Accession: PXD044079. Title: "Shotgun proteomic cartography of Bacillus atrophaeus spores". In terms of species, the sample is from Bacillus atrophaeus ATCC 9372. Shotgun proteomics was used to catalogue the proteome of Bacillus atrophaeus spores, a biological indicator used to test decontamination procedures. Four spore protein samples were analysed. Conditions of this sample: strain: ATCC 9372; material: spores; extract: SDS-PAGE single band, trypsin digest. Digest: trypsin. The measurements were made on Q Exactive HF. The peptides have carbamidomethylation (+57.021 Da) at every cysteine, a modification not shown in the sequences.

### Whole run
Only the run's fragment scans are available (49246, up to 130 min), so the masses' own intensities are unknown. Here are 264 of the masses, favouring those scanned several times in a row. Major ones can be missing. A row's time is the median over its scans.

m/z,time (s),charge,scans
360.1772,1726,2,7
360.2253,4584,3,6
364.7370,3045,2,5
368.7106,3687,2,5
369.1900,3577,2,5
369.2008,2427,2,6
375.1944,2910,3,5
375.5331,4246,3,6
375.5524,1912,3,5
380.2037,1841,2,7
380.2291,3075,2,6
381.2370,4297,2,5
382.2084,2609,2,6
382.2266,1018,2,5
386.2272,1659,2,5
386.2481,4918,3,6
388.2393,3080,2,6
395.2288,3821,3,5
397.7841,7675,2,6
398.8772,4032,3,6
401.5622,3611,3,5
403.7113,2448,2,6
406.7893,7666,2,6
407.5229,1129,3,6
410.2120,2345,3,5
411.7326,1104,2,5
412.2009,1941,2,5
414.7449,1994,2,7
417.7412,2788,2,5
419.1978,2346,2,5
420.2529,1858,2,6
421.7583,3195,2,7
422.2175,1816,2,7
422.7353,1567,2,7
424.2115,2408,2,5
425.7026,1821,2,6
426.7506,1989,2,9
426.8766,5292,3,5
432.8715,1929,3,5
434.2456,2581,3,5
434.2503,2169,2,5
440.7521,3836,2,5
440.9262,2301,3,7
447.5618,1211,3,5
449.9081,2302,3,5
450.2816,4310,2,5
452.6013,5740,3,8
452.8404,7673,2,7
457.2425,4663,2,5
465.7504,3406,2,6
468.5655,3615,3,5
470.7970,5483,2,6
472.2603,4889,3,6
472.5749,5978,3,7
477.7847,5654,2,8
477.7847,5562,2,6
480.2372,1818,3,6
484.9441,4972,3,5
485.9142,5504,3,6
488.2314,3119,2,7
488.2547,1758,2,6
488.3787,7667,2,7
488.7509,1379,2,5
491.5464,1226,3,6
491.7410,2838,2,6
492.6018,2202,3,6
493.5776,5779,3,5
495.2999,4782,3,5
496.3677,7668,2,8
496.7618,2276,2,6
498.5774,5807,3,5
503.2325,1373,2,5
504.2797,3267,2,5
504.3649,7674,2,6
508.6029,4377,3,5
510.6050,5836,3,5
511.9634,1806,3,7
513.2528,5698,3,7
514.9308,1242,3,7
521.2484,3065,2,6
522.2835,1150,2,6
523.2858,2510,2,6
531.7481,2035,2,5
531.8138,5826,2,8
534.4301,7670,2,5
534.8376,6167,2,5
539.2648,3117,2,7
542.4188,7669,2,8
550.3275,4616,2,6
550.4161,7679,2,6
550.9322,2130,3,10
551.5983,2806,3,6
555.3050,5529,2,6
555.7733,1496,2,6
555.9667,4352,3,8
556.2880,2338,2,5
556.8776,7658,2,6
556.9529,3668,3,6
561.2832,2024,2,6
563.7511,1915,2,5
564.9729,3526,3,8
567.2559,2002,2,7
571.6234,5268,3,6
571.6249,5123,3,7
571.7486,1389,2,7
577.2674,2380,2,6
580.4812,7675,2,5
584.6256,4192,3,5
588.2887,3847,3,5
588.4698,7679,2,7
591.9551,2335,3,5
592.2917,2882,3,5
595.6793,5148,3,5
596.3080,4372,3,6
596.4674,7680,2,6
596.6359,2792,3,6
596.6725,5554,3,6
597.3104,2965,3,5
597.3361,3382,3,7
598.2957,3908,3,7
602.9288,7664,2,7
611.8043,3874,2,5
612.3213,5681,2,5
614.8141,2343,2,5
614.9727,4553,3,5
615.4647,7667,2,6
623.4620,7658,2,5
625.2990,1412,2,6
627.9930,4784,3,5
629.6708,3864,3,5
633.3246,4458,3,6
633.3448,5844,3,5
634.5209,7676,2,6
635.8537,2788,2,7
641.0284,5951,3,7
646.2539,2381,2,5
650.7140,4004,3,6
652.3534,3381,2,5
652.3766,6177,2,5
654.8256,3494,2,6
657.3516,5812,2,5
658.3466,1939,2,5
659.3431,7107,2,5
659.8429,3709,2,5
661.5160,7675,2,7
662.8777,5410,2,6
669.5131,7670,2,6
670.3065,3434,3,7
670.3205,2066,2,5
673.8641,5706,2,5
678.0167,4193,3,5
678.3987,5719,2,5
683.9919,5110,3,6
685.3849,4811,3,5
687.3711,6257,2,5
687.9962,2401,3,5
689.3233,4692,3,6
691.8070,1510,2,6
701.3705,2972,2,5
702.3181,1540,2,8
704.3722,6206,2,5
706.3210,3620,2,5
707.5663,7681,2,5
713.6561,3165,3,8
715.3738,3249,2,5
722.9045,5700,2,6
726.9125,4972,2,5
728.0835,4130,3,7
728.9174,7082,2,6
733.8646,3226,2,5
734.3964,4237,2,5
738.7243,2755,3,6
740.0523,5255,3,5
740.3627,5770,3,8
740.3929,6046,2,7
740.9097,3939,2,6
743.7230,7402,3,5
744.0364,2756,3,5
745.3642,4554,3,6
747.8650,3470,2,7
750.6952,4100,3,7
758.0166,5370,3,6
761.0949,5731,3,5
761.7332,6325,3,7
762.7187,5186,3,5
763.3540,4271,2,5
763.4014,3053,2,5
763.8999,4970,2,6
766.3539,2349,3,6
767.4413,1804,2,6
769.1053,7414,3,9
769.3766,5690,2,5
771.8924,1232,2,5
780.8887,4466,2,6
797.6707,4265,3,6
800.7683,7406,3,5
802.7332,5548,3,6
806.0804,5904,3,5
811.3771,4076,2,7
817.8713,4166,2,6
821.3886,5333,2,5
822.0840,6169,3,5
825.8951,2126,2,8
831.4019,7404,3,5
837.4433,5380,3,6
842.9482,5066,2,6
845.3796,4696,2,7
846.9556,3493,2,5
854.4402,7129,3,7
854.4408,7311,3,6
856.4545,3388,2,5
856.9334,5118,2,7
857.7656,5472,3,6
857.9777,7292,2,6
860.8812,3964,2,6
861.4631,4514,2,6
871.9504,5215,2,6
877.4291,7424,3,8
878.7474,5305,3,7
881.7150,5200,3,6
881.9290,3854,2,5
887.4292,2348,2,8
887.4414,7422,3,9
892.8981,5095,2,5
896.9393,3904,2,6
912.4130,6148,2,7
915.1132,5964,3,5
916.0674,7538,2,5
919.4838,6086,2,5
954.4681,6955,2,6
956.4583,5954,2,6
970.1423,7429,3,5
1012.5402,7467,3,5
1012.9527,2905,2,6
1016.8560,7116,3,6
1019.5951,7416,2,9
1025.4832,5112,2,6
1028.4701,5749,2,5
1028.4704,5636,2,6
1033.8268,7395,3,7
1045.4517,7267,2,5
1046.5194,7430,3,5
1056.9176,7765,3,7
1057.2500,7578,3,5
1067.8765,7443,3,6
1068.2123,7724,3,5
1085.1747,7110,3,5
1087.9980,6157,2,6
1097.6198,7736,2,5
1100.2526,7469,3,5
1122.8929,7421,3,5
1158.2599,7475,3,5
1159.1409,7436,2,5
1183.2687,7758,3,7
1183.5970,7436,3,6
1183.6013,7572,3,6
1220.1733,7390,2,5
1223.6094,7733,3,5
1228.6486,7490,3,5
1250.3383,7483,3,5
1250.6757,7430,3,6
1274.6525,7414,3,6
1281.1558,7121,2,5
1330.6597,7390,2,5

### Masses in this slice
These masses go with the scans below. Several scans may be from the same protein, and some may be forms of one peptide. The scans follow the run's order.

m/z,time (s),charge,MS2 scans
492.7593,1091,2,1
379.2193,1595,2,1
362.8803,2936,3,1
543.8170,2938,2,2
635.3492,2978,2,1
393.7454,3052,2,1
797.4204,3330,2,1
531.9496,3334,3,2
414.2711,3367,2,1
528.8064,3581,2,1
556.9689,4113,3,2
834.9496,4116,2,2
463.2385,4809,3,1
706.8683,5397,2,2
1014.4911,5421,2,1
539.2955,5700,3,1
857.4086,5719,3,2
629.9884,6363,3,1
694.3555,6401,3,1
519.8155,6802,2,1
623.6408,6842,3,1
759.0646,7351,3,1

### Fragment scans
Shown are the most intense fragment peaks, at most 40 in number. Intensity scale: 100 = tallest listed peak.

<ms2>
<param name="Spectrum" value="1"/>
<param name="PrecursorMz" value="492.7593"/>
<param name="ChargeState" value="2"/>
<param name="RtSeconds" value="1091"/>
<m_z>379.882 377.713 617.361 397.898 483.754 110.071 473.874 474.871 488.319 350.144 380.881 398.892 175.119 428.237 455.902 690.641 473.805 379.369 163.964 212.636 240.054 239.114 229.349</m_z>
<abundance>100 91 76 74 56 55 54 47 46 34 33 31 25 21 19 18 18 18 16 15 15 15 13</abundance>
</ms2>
Annotated peaks:
377.713  y6++
617.361  y5
483.754  precursor-H2O++
110.071  imm. H
488.319  y4
350.144  b3-H2O
175.119  y1
428.237  y7++
239.114  internal TH
Best match: ETHETVIR [secure]
From: Ornithine aminotransferase (rocD, A0ABM5M3F8)

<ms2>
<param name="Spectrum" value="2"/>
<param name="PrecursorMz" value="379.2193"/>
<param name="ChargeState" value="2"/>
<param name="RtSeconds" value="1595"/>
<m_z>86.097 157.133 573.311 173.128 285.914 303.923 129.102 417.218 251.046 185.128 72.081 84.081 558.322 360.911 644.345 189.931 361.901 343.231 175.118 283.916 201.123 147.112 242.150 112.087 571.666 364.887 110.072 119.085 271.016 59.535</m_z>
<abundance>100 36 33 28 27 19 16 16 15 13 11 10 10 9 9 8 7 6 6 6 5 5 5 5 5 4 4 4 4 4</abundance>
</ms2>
Annotated peaks:
86.097  imm. L/I
157.133  a2
573.311  y6
417.218  y4
185.128  b2
72.081  imm. V
644.345  y7
175.118  y1
242.150  b3
112.087  imm. R-NH3
Best match: LAGVNAGR [secure]
From: NAD(FAD) dehydrogenase (BATR1942_12820, A0ABM5M085)

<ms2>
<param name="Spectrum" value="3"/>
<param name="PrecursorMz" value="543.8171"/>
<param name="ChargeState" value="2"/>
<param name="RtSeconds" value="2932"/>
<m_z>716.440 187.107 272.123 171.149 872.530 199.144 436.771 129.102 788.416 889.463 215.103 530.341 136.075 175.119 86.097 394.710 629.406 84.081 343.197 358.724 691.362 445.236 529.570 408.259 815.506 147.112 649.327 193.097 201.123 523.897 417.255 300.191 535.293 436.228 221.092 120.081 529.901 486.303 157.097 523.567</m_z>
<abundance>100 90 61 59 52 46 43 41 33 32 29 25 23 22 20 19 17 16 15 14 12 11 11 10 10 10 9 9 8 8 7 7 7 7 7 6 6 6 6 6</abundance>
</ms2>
Annotated peaks:
716.440  y6
187.107  a2
272.123  b3
872.530  y8
436.771  y8++
129.102  internal VG-CO
215.103  b2
530.341  y4
175.119  y1
86.097  imm. L/I
629.406  y5
84.081  imm. K-NH3
343.197  internal VGVS
358.724  y6++
408.259  y7++
815.506  y7
417.255  y3
300.191  internal SVL
486.303  y9++
157.097  internal VG
Best match: DVGVSVLNKR [secure]
From: NAD(FAD) dehydrogenase (BATR1942_12820, A0ABM5M085)

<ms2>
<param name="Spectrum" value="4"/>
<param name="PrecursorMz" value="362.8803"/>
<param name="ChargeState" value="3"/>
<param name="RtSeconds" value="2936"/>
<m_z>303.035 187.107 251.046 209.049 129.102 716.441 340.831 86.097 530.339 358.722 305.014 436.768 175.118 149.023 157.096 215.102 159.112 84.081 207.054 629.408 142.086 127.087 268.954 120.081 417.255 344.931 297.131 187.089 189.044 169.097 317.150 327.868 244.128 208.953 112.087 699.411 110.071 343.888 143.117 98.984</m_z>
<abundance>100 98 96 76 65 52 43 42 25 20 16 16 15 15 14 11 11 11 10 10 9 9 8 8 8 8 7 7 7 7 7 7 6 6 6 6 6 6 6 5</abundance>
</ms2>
Same neutral mass as scan 3, at another charge and at about the same time. The peaks in common include scan 3's b2, y1, y3, y4, y5, y6, y6++ and y8++.
Annotated peaks:
187.107  a2
716.441  y6
86.097  imm. L/I
530.339  y4
358.722  y6++
436.768  y8++
175.118  y1
215.102  b2
84.081  imm. K-NH3
629.408  y5
417.255  y3
244.128  a3
112.087  imm. R-NH3
699.411  y6-NH3
Best match: DVGVSVLNKR [secure]
From: NAD(FAD) dehydrogenase (BATR1942_12820, A0ABM5M085)

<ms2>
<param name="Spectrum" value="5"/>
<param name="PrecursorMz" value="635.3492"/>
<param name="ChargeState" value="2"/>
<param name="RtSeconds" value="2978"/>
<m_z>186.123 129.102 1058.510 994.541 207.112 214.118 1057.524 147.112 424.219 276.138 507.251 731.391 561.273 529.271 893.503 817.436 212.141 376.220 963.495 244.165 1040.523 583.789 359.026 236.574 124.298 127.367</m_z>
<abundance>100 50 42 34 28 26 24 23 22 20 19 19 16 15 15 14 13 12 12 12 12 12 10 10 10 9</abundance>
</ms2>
Annotated peaks:
186.123  y2-H2O
129.102  y1-H2O
994.541  y10
147.112  y1
424.219  y4
276.138  b2
893.503  y9
212.141  b2-CH4SO
Best match: M[+15.9949]KTSLGLVYGGK [probable]
From: D-alanine--D-alanine ligase (ddl, A0ABM5M4P5)

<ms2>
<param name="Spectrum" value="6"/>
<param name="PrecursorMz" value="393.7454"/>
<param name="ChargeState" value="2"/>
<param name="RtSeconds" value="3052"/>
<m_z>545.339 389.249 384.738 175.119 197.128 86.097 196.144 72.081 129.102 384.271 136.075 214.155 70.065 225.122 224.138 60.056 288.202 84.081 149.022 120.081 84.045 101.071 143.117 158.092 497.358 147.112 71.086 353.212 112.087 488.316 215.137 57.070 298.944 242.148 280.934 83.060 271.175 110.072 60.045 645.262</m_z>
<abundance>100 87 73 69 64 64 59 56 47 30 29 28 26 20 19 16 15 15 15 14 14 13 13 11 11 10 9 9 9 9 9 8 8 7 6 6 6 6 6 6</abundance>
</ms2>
Annotated peaks:
545.339  y5
389.249  y3
384.738  precursor-H2O++
175.119  y1
197.128  internal TI-H2O
86.097  imm. L/I
72.081  imm. V
214.155  a2
225.122  b2-NH3
224.138  b2-H2O
288.202  y2
84.045  imm. Q-NH3
101.071  a1
158.092  y1-NH3
112.087  imm. R-NH3
488.316  y4
215.137  internal TI
242.148  b2
271.175  a3
Best match: QLGVTIR [secure]
From: NAD(FAD) dehydrogenase (BATR1942_12820, A0ABM5M085)

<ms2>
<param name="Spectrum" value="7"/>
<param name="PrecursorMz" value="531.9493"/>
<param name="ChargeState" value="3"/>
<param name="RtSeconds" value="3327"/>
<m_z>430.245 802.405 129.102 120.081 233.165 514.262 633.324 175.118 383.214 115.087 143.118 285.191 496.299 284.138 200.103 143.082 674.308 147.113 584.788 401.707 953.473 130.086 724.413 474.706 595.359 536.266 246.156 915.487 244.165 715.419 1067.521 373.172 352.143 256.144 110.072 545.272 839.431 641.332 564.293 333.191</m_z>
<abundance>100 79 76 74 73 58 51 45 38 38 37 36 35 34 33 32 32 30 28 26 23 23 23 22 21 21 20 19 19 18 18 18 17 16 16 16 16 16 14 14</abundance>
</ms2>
Annotated peaks:
175.118  y1
383.214  y3
115.087  a2
496.299  y4
200.103  b3
143.082  b2
584.788  y10++
953.473  y8
724.413  y6
595.359  y5
246.156  y2
1067.521  y9
110.072  imm. H
839.431  y7
641.332  y11++
Best match: AAGIITNNDEVIHAR [secure]
From: NAD(FAD) dehydrogenase (BATR1942_12820, A0ABM5M085)

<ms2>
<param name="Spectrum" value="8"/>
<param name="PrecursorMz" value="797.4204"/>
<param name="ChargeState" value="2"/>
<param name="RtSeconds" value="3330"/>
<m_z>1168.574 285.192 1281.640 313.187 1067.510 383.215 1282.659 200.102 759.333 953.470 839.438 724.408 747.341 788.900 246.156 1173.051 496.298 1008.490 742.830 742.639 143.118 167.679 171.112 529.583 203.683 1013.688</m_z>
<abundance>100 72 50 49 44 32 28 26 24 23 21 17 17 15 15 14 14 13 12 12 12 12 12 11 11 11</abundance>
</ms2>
The same neutral mass as scan 7, in a different charge state and at about the same time. Shared peaks include scan 7's b3, y2, y3, y4, y6, y7, y8 and y9.
Annotated peaks:
1168.574  y10
285.192  a4
1281.640  y11
313.187  b4
1067.510  y9
383.215  y3
200.102  b3
953.470  y8
839.438  y7
724.408  y6
788.900  precursor-NH3++
246.156  y2
496.298  y4
143.118  internal GI-CO
171.112  internal GI
Best match: AAGIITNNDEVIHAR [secure]
From: NAD(FAD) dehydrogenase (BATR1942_12820, A0ABM5M085)

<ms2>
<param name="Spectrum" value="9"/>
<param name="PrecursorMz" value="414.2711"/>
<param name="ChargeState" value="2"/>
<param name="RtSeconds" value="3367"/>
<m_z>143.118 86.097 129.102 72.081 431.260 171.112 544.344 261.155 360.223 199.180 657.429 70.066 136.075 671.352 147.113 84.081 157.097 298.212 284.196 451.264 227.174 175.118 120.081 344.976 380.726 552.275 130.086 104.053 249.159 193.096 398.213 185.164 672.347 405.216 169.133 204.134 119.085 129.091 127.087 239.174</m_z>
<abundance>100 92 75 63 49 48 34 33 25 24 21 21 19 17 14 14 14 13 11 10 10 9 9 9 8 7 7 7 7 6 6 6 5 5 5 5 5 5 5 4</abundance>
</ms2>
Annotated peaks:
143.118  a2
86.097  imm. L/I
129.102  y1-H2O
72.081  imm. V
431.260  y5
171.112  b2
544.344  y6
261.155  y3
360.223  y4
199.180  internal II-CO
657.429  y7
147.113  y1
84.081  imm. K-NH3
157.097  internal VG
298.212  internal IIA
284.196  b3
227.174  internal II
130.086  y1-NH3
204.134  y2
Best match: AVIIAVGGK [secure]
From: NAD(FAD) dehydrogenase (BATR1942_12820, A0ABM5M085)

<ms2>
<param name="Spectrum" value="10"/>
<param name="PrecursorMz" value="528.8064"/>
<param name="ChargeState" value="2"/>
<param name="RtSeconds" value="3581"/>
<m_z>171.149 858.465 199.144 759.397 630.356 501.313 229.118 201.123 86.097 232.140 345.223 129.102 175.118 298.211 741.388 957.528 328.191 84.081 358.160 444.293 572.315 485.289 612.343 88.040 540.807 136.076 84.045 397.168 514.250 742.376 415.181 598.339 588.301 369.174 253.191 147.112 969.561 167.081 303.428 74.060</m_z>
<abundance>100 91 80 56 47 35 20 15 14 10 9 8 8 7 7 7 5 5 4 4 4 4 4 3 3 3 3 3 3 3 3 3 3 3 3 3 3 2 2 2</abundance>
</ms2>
Annotated peaks:
171.149  a2
858.465  y8
199.144  b2
759.397  y7
630.356  y6
501.313  y5
229.118  internal VE
201.123  internal VE-CO
86.097  imm. L/I
232.140  y2
345.223  y3
175.118  y1
298.211  b3
741.388  y7-H2O
957.528  y9
358.160  internal VEE
444.293  y4
612.343  y6-H2O
84.045  imm. E-H2O
742.376  y7-NH3
415.181  internal VEEG
Best match: VVVEEGVIGR [secure]
From: D-alanine--D-alanine ligase (ddl, A0ABM5M4P5)

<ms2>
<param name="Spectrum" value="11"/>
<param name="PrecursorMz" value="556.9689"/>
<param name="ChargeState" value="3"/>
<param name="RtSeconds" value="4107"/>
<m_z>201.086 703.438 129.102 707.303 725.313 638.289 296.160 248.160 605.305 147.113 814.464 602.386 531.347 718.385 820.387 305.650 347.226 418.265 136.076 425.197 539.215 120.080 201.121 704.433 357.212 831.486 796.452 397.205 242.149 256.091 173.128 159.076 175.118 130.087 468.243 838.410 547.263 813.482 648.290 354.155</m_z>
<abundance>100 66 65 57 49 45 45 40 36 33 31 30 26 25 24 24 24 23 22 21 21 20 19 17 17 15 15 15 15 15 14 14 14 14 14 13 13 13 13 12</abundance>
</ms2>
Annotated peaks:
201.086  internal AE
703.438  y7
129.102  y1-H2O
707.303  b7-H2O
725.313  b7
638.289  b6
248.160  y2
147.113  y1
814.464  y8-NH3
602.386  y6
531.347  y5
820.387  b8-H2O
347.226  y3
418.265  y4
539.215  b5
201.121  y4-NH3++
357.212  internal TALA
831.486  y8
242.149  internal LQ
159.076  b2
130.087  y1-NH3
838.410  b8
813.482  y8-H2O
354.155  b7-H2O++
Best match: SAEHNVSLQTALAVTK [secure]
From: D-alanine--D-alanine ligase (ddl, A0ABM5M4P5)

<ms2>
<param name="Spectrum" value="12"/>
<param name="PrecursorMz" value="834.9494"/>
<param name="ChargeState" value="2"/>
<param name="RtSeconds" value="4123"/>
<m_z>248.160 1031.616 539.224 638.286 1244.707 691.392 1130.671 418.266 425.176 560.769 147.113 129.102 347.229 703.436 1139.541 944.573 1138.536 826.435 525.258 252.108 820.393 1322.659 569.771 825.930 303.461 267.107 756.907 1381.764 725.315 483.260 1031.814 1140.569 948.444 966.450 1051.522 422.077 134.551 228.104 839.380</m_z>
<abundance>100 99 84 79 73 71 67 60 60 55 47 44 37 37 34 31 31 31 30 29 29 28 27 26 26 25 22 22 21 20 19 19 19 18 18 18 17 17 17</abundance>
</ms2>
Same neutral mass as scan 11, in a different charge state and at about the same time. Recurring here: that scan's b5, b6, b7, y1, y2, y3, y4 and y7.
Annotated peaks:
248.160  y2
1031.616  y10
539.224  b5
638.286  b6
1244.707  y12
691.392  y13++
1130.671  y11
418.266  y4
425.176  b4
560.769  b11-H2O++
147.113  y1
129.102  y1-H2O
347.229  y3
703.436  y7
1139.541  b11 isotope
944.573  y9
1138.536  b11
826.435  precursor-NH3++
525.258  b10-H2O++
252.108  internal HN
820.393  b8-H2O
1322.659  b13
569.771  b11++
825.930  precursor-H2O++
267.107  internal EH
1381.764  y13
725.315  b7
948.444  b9-H2O
966.450  b9
Best match: SAEHNVSLQTALAVTK [secure]
From: D-alanine--D-alanine ligase (ddl, A0ABM5M4P5)

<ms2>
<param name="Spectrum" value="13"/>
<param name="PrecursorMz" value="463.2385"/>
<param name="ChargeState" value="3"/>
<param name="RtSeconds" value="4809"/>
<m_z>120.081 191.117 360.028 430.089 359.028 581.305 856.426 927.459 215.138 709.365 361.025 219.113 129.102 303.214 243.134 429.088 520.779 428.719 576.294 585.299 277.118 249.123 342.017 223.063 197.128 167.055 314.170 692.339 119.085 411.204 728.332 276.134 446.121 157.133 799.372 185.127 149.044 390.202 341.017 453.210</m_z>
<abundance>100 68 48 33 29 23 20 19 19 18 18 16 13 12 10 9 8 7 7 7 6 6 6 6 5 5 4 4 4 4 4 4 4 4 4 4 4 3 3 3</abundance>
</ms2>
Annotated peaks:
120.081  imm. F
191.117  a2
581.305  y4
856.426  y6
927.459  y7
215.138  internal EL-CO
709.365  y5
219.113  b2
129.102  y1-H2O
303.214  y2
243.134  internal EL
520.779  y8++
428.719  y6++
576.294  y9-H2O++
585.299  y9++
277.118  internal FE
249.123  internal FE-CO
314.170  internal ELA
692.339  y5-NH3
276.134  internal FQ
157.133  internal LA-CO
185.127  internal LA
390.202  internal FEL
Best match: AFELAFQYDRK [secure]
From: D-alanine--D-alanine ligase (ddl, A0ABM5M4P5)

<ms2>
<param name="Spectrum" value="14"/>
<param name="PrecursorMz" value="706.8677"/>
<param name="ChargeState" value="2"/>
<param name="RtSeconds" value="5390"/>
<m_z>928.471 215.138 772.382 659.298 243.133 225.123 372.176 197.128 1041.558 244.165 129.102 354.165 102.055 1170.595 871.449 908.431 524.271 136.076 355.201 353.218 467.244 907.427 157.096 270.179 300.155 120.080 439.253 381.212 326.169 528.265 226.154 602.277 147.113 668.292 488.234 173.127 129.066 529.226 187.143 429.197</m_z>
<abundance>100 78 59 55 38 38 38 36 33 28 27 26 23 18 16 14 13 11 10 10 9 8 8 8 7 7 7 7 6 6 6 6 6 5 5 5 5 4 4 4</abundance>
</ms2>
Annotated peaks:
928.471  y9
215.138  a2
772.382  y7
659.298  y6
243.133  b2
225.123  b2-H2O
372.176  b3
1041.558  y10
244.165  y2
129.102  y1-H2O
354.165  b3-H2O
102.055  a1
1170.595  y11
871.449  y8
524.271  b5-H2O
355.201  y3-H2O
467.244  b4-H2O
157.096  internal GV
270.179  internal IGV
300.155  internal EIG
226.154  y2-H2O
602.277  y5
147.113  y1
488.234  y4
Best match: EIEIGVLGNDEPK [secure]
From: D-alanine--D-alanine ligase (ddl, A0ABM5M4P5)

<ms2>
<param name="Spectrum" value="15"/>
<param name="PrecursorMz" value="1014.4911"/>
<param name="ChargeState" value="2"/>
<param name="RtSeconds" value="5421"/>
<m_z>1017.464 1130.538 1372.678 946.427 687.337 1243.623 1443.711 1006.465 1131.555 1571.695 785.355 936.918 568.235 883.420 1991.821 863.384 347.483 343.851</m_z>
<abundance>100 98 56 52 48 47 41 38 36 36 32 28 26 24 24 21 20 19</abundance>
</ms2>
Annotated peaks:
1017.464  y9
1130.538  y10
1372.678  y12
946.427  y8
687.337  y6
1243.623  y11
1443.711  y13
785.355  b8
568.235  b6-NH3
Best match: GVADNQAEIIACVGNFHGR [probable]
From: Ornithine aminotransferase (rocD, A0ABM5M3F8)

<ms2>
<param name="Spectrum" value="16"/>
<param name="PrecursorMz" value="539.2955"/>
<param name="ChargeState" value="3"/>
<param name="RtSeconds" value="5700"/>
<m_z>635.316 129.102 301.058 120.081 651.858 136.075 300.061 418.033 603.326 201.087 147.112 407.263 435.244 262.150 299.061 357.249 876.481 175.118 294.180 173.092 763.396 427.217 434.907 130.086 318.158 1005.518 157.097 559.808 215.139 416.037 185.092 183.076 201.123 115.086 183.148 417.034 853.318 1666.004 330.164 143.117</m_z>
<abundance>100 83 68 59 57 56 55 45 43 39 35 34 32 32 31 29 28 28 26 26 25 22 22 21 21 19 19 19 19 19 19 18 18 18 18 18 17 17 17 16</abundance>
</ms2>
Annotated peaks:
635.316  y5
120.081  imm. F
651.858  y11++
603.326  y10++
201.087  b2
435.244  y11+++ isotope
262.150  y2
876.481  y7
175.118  y1
173.092  a2
763.396  y6
427.217  internal PSIE
434.907  y11+++
318.158  y5++
1005.518  y8
559.808  y9++
183.076  b2-H2O
330.164  internal SIE
Best match: EALPSIELKPFESR [secure]
From: oligo-1,6-glucosidase (BATR1942_20050, A0ABM5M4A6)

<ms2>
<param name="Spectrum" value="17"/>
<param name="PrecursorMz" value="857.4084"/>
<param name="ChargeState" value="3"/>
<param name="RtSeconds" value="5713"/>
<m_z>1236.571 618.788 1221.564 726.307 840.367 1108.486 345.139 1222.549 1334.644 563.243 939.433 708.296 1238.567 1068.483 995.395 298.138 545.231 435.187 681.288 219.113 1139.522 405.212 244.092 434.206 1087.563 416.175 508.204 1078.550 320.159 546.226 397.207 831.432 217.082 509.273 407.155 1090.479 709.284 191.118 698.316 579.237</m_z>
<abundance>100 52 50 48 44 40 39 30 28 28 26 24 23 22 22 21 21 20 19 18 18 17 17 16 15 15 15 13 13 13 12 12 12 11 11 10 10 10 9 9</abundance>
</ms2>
Annotated peaks:
1236.571  y11
618.788  y11++
1221.564  b11
840.367  y7
1108.486  b10
1334.644  b12
939.433  y8
1068.483  y9
995.395  b9
298.138  internal PAE
1139.522  y10
244.092  internal DQ
546.226  b10-NH3++
397.207  internal PAEV
217.082  internal DT
509.273  y4
407.155  internal DQY
1090.479  b10-H2O
Best match: AKYEDGDTDLIIPAEVTDDQYAK [probable]
From: D-alanine--D-alanine ligase (ddl, A0ABM5M4P5)

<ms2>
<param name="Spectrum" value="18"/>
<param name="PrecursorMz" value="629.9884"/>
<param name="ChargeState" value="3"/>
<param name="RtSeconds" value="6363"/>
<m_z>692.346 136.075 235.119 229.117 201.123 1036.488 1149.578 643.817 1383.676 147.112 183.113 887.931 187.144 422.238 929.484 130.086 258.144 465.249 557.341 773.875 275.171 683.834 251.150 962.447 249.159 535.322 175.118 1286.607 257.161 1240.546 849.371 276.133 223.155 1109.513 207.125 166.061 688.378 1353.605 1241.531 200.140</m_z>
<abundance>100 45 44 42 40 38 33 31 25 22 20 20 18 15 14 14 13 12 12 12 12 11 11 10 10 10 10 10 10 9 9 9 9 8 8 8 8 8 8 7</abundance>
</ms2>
Annotated peaks:
692.346  y11++
136.075  imm. Y
235.119  internal PH
229.117  b2
201.123  a2
1036.488  y8
1149.578  y9
643.817  y10++
1383.676  y11
147.112  y1
887.931  y14++
422.238  y3
130.086  y1-NH3
258.144  y2-NH3
773.875  y12++
275.171  y2
683.834  y11-NH3++
251.150  internal HI
535.322  y4
257.161  y2-H2O
276.133  internal FQ
223.155  internal HI-CO
207.125  internal PH-CO
Best match: IDLYPHINEEELFQK [secure]
From: NAD(FAD) dehydrogenase (BATR1942_12820, A0ABM5M085)

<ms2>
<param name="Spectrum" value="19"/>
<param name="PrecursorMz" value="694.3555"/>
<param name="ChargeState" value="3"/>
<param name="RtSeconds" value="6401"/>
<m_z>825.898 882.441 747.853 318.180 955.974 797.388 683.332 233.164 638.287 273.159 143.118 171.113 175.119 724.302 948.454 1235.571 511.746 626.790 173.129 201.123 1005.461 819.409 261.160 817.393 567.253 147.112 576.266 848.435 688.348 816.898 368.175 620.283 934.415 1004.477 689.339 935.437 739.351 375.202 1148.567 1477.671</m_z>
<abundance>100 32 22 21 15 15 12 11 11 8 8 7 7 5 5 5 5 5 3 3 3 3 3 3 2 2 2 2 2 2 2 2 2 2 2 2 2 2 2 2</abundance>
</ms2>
Annotated peaks:
825.898  y14++
882.441  y15++
747.853  y12++
318.180  b3
955.974  y16++
797.388  y13++
683.332  y11++
233.164  internal LF-CO
143.118  a2
171.113  b2
175.119  y1
724.302  y5
511.746  y8++
626.790  y10++
1005.461  y8-NH3
261.160  internal LF
817.393  y14-H2O++ isotope
576.266  y9++
688.348  precursor-H2O+++
816.898  y14-H2O++
934.415  y7-NH3
1004.477  y8-H2O
1477.671  y12-NH3
Best match: GLFIGVELTEAARPYCER [secure]
From: Ornithine aminotransferase (rocD, A0ABM5M3F8)
Another precursor seems to contribute: HTVDNAPLSSLEDLTDEVK [z=3] - y1 147.112, b5 567.253, b6 638.287, y7 819.409, y8 948.454, y10 1148.567

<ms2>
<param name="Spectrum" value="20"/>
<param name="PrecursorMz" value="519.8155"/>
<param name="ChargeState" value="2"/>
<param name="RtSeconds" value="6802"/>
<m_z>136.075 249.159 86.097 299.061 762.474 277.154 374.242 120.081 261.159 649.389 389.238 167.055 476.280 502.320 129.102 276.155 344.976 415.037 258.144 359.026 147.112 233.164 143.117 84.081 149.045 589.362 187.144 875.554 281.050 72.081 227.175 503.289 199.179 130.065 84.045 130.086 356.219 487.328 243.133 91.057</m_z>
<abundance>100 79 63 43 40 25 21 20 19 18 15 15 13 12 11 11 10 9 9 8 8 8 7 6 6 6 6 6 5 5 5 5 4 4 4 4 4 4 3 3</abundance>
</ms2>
Annotated peaks:
136.075  imm. Y
249.159  a2
86.097  imm. L/I
762.474  y6
277.154  b2
374.242  internal LLF
120.081  imm. F
261.159  internal LF
649.389  y5
389.238  y3
502.320  y4
129.102  y1-H2O
276.155  y2
258.144  y2-H2O
147.112  y1
233.164  internal LF-CO
84.081  imm. K-NH3
875.554  y7
227.175  internal LL
503.289  internal FLLE
199.179  internal LL-CO
84.045  imm. E-H2O
130.086  y1-NH3
356.219  internal LLE
487.328  internal LLFL
243.133  internal LE
Best match: YLLFLLEK [secure]
From: NAD(FAD) dehydrogenase (BATR1942_12820, A0ABM5M085)

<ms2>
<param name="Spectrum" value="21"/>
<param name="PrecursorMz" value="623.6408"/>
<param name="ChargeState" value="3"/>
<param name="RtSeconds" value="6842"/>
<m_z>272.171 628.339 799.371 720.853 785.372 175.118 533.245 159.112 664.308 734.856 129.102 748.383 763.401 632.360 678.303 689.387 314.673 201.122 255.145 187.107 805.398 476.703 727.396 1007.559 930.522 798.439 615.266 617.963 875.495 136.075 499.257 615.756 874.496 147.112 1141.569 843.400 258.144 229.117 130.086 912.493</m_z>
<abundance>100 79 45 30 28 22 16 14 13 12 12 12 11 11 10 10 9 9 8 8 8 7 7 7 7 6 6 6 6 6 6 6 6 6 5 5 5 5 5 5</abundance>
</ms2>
Annotated peaks: no assignments
Best match: no peptide assigned

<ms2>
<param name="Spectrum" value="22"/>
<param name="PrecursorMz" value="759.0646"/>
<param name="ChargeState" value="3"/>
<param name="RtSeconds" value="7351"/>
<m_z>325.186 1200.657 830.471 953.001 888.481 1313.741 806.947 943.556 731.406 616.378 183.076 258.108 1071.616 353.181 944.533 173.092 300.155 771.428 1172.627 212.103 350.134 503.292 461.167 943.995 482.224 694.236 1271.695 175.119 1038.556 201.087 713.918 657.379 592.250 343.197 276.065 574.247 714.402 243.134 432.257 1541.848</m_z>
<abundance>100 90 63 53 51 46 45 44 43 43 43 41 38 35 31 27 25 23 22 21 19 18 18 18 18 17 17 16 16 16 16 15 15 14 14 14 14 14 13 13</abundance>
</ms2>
Annotated peaks:
1200.657  y10
830.471  y7
953.001  y16++
888.481  y15++
1313.741  y11
806.947  y14++
943.556  y8
731.406  y6
616.378  y5
183.076  b2-H2O
258.108  b3
1071.616  y9
353.181  b4-H2O
173.092  a2
300.155  internal GIE
771.428  y13++
350.134  internal YAD
503.292  y4
943.995  y16-H2O++
482.224  b5-H2O
175.119  y1
201.087  b2
713.918  y12++
657.379  y11++
243.134  internal IE
432.257  y3
1541.848  y13
Best match: EAGIEYADLIEQLVDLAKER [secure]
From: D-alanine--D-alanine ligase (ddl, A0ABM5M4P5)

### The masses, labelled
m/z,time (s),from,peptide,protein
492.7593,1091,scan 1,ETHETVIR,rocD
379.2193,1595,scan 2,LAGVNAGR,NAD(FAD) dehydrogenase (A0ABM5M085)
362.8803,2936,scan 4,DVGVSVLNKR,NAD(FAD) dehydrogenase (A0ABM5M085)
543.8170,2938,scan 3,DVGVSVLNKR,NAD(FAD) dehydrogenase (A0ABM5M085)
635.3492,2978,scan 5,M[+15.9949]KTSLGLVYGGK,ddl
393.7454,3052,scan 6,QLGVTIR,NAD(FAD) dehydrogenase (A0ABM5M085)
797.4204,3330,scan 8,AAGIITNNDEVIHAR,NAD(FAD) dehydrogenase (A0ABM5M085)
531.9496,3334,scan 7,AAGIITNNDEVIHAR,NAD(FAD) dehydrogenase (A0ABM5M085)
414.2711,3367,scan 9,AVIIAVGGK,NAD(FAD) dehydrogenase (A0ABM5M085)
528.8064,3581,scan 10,VVVEEGVIGR,ddl
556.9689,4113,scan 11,SAEHNVSLQTALAVTK,ddl
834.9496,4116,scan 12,SAEHNVSLQTALAVTK,ddl
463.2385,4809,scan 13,AFELAFQYDRK,ddl
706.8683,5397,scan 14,EIEIGVLGNDEPK,ddl
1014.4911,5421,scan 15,GVADNQAEIIACVGNFHGR,rocD
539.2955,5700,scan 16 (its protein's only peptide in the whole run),EALPSIELKPFESR,"oligo-1,6-glucosidase (A0ABM5M4A6) (rests on one peptide)"
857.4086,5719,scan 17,AKYEDGDTDLIIPAEVTDDQYAK,ddl
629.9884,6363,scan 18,IDLYPHINEEELFQK,NAD(FAD) dehydrogenase (A0ABM5M085)
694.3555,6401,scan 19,GLFIGVELTEAARPYCER,rocD
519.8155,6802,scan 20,YLLFLLEK,NAD(FAD) dehydrogenase (A0ABM5M085)
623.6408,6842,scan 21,unassigned,-
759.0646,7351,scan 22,EAGIEYADLIEQLVDLAKER,ddl

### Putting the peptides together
- Scans 1, 15 and 19: 3 peptides of Ornithine aminotransferase (rocD, A0ABM5M3F8). These scans cover residues 129-147, 341-358 and 368-375 of its 401 residues.
- Scans 2, 3, 4, 6, 7, 8, 9, 18 and 20: 7 peptides of NAD(FAD) dehydrogenase (BATR1942_12820, A0ABM5M085). These scans cover residues 123-129, 144-167, 218-227, 271-285, 310-317 and 409-416 of its 422 residues.
- Scans 5, 10, 11, 12, 13, 14, 17 and 22: 7 peptides of D-alanine--D-alanine ligase (ddl, A0ABM5M4P5). These scans cover residues 1-28, 205-238, 256-278 and 331-350 of its 361 residues.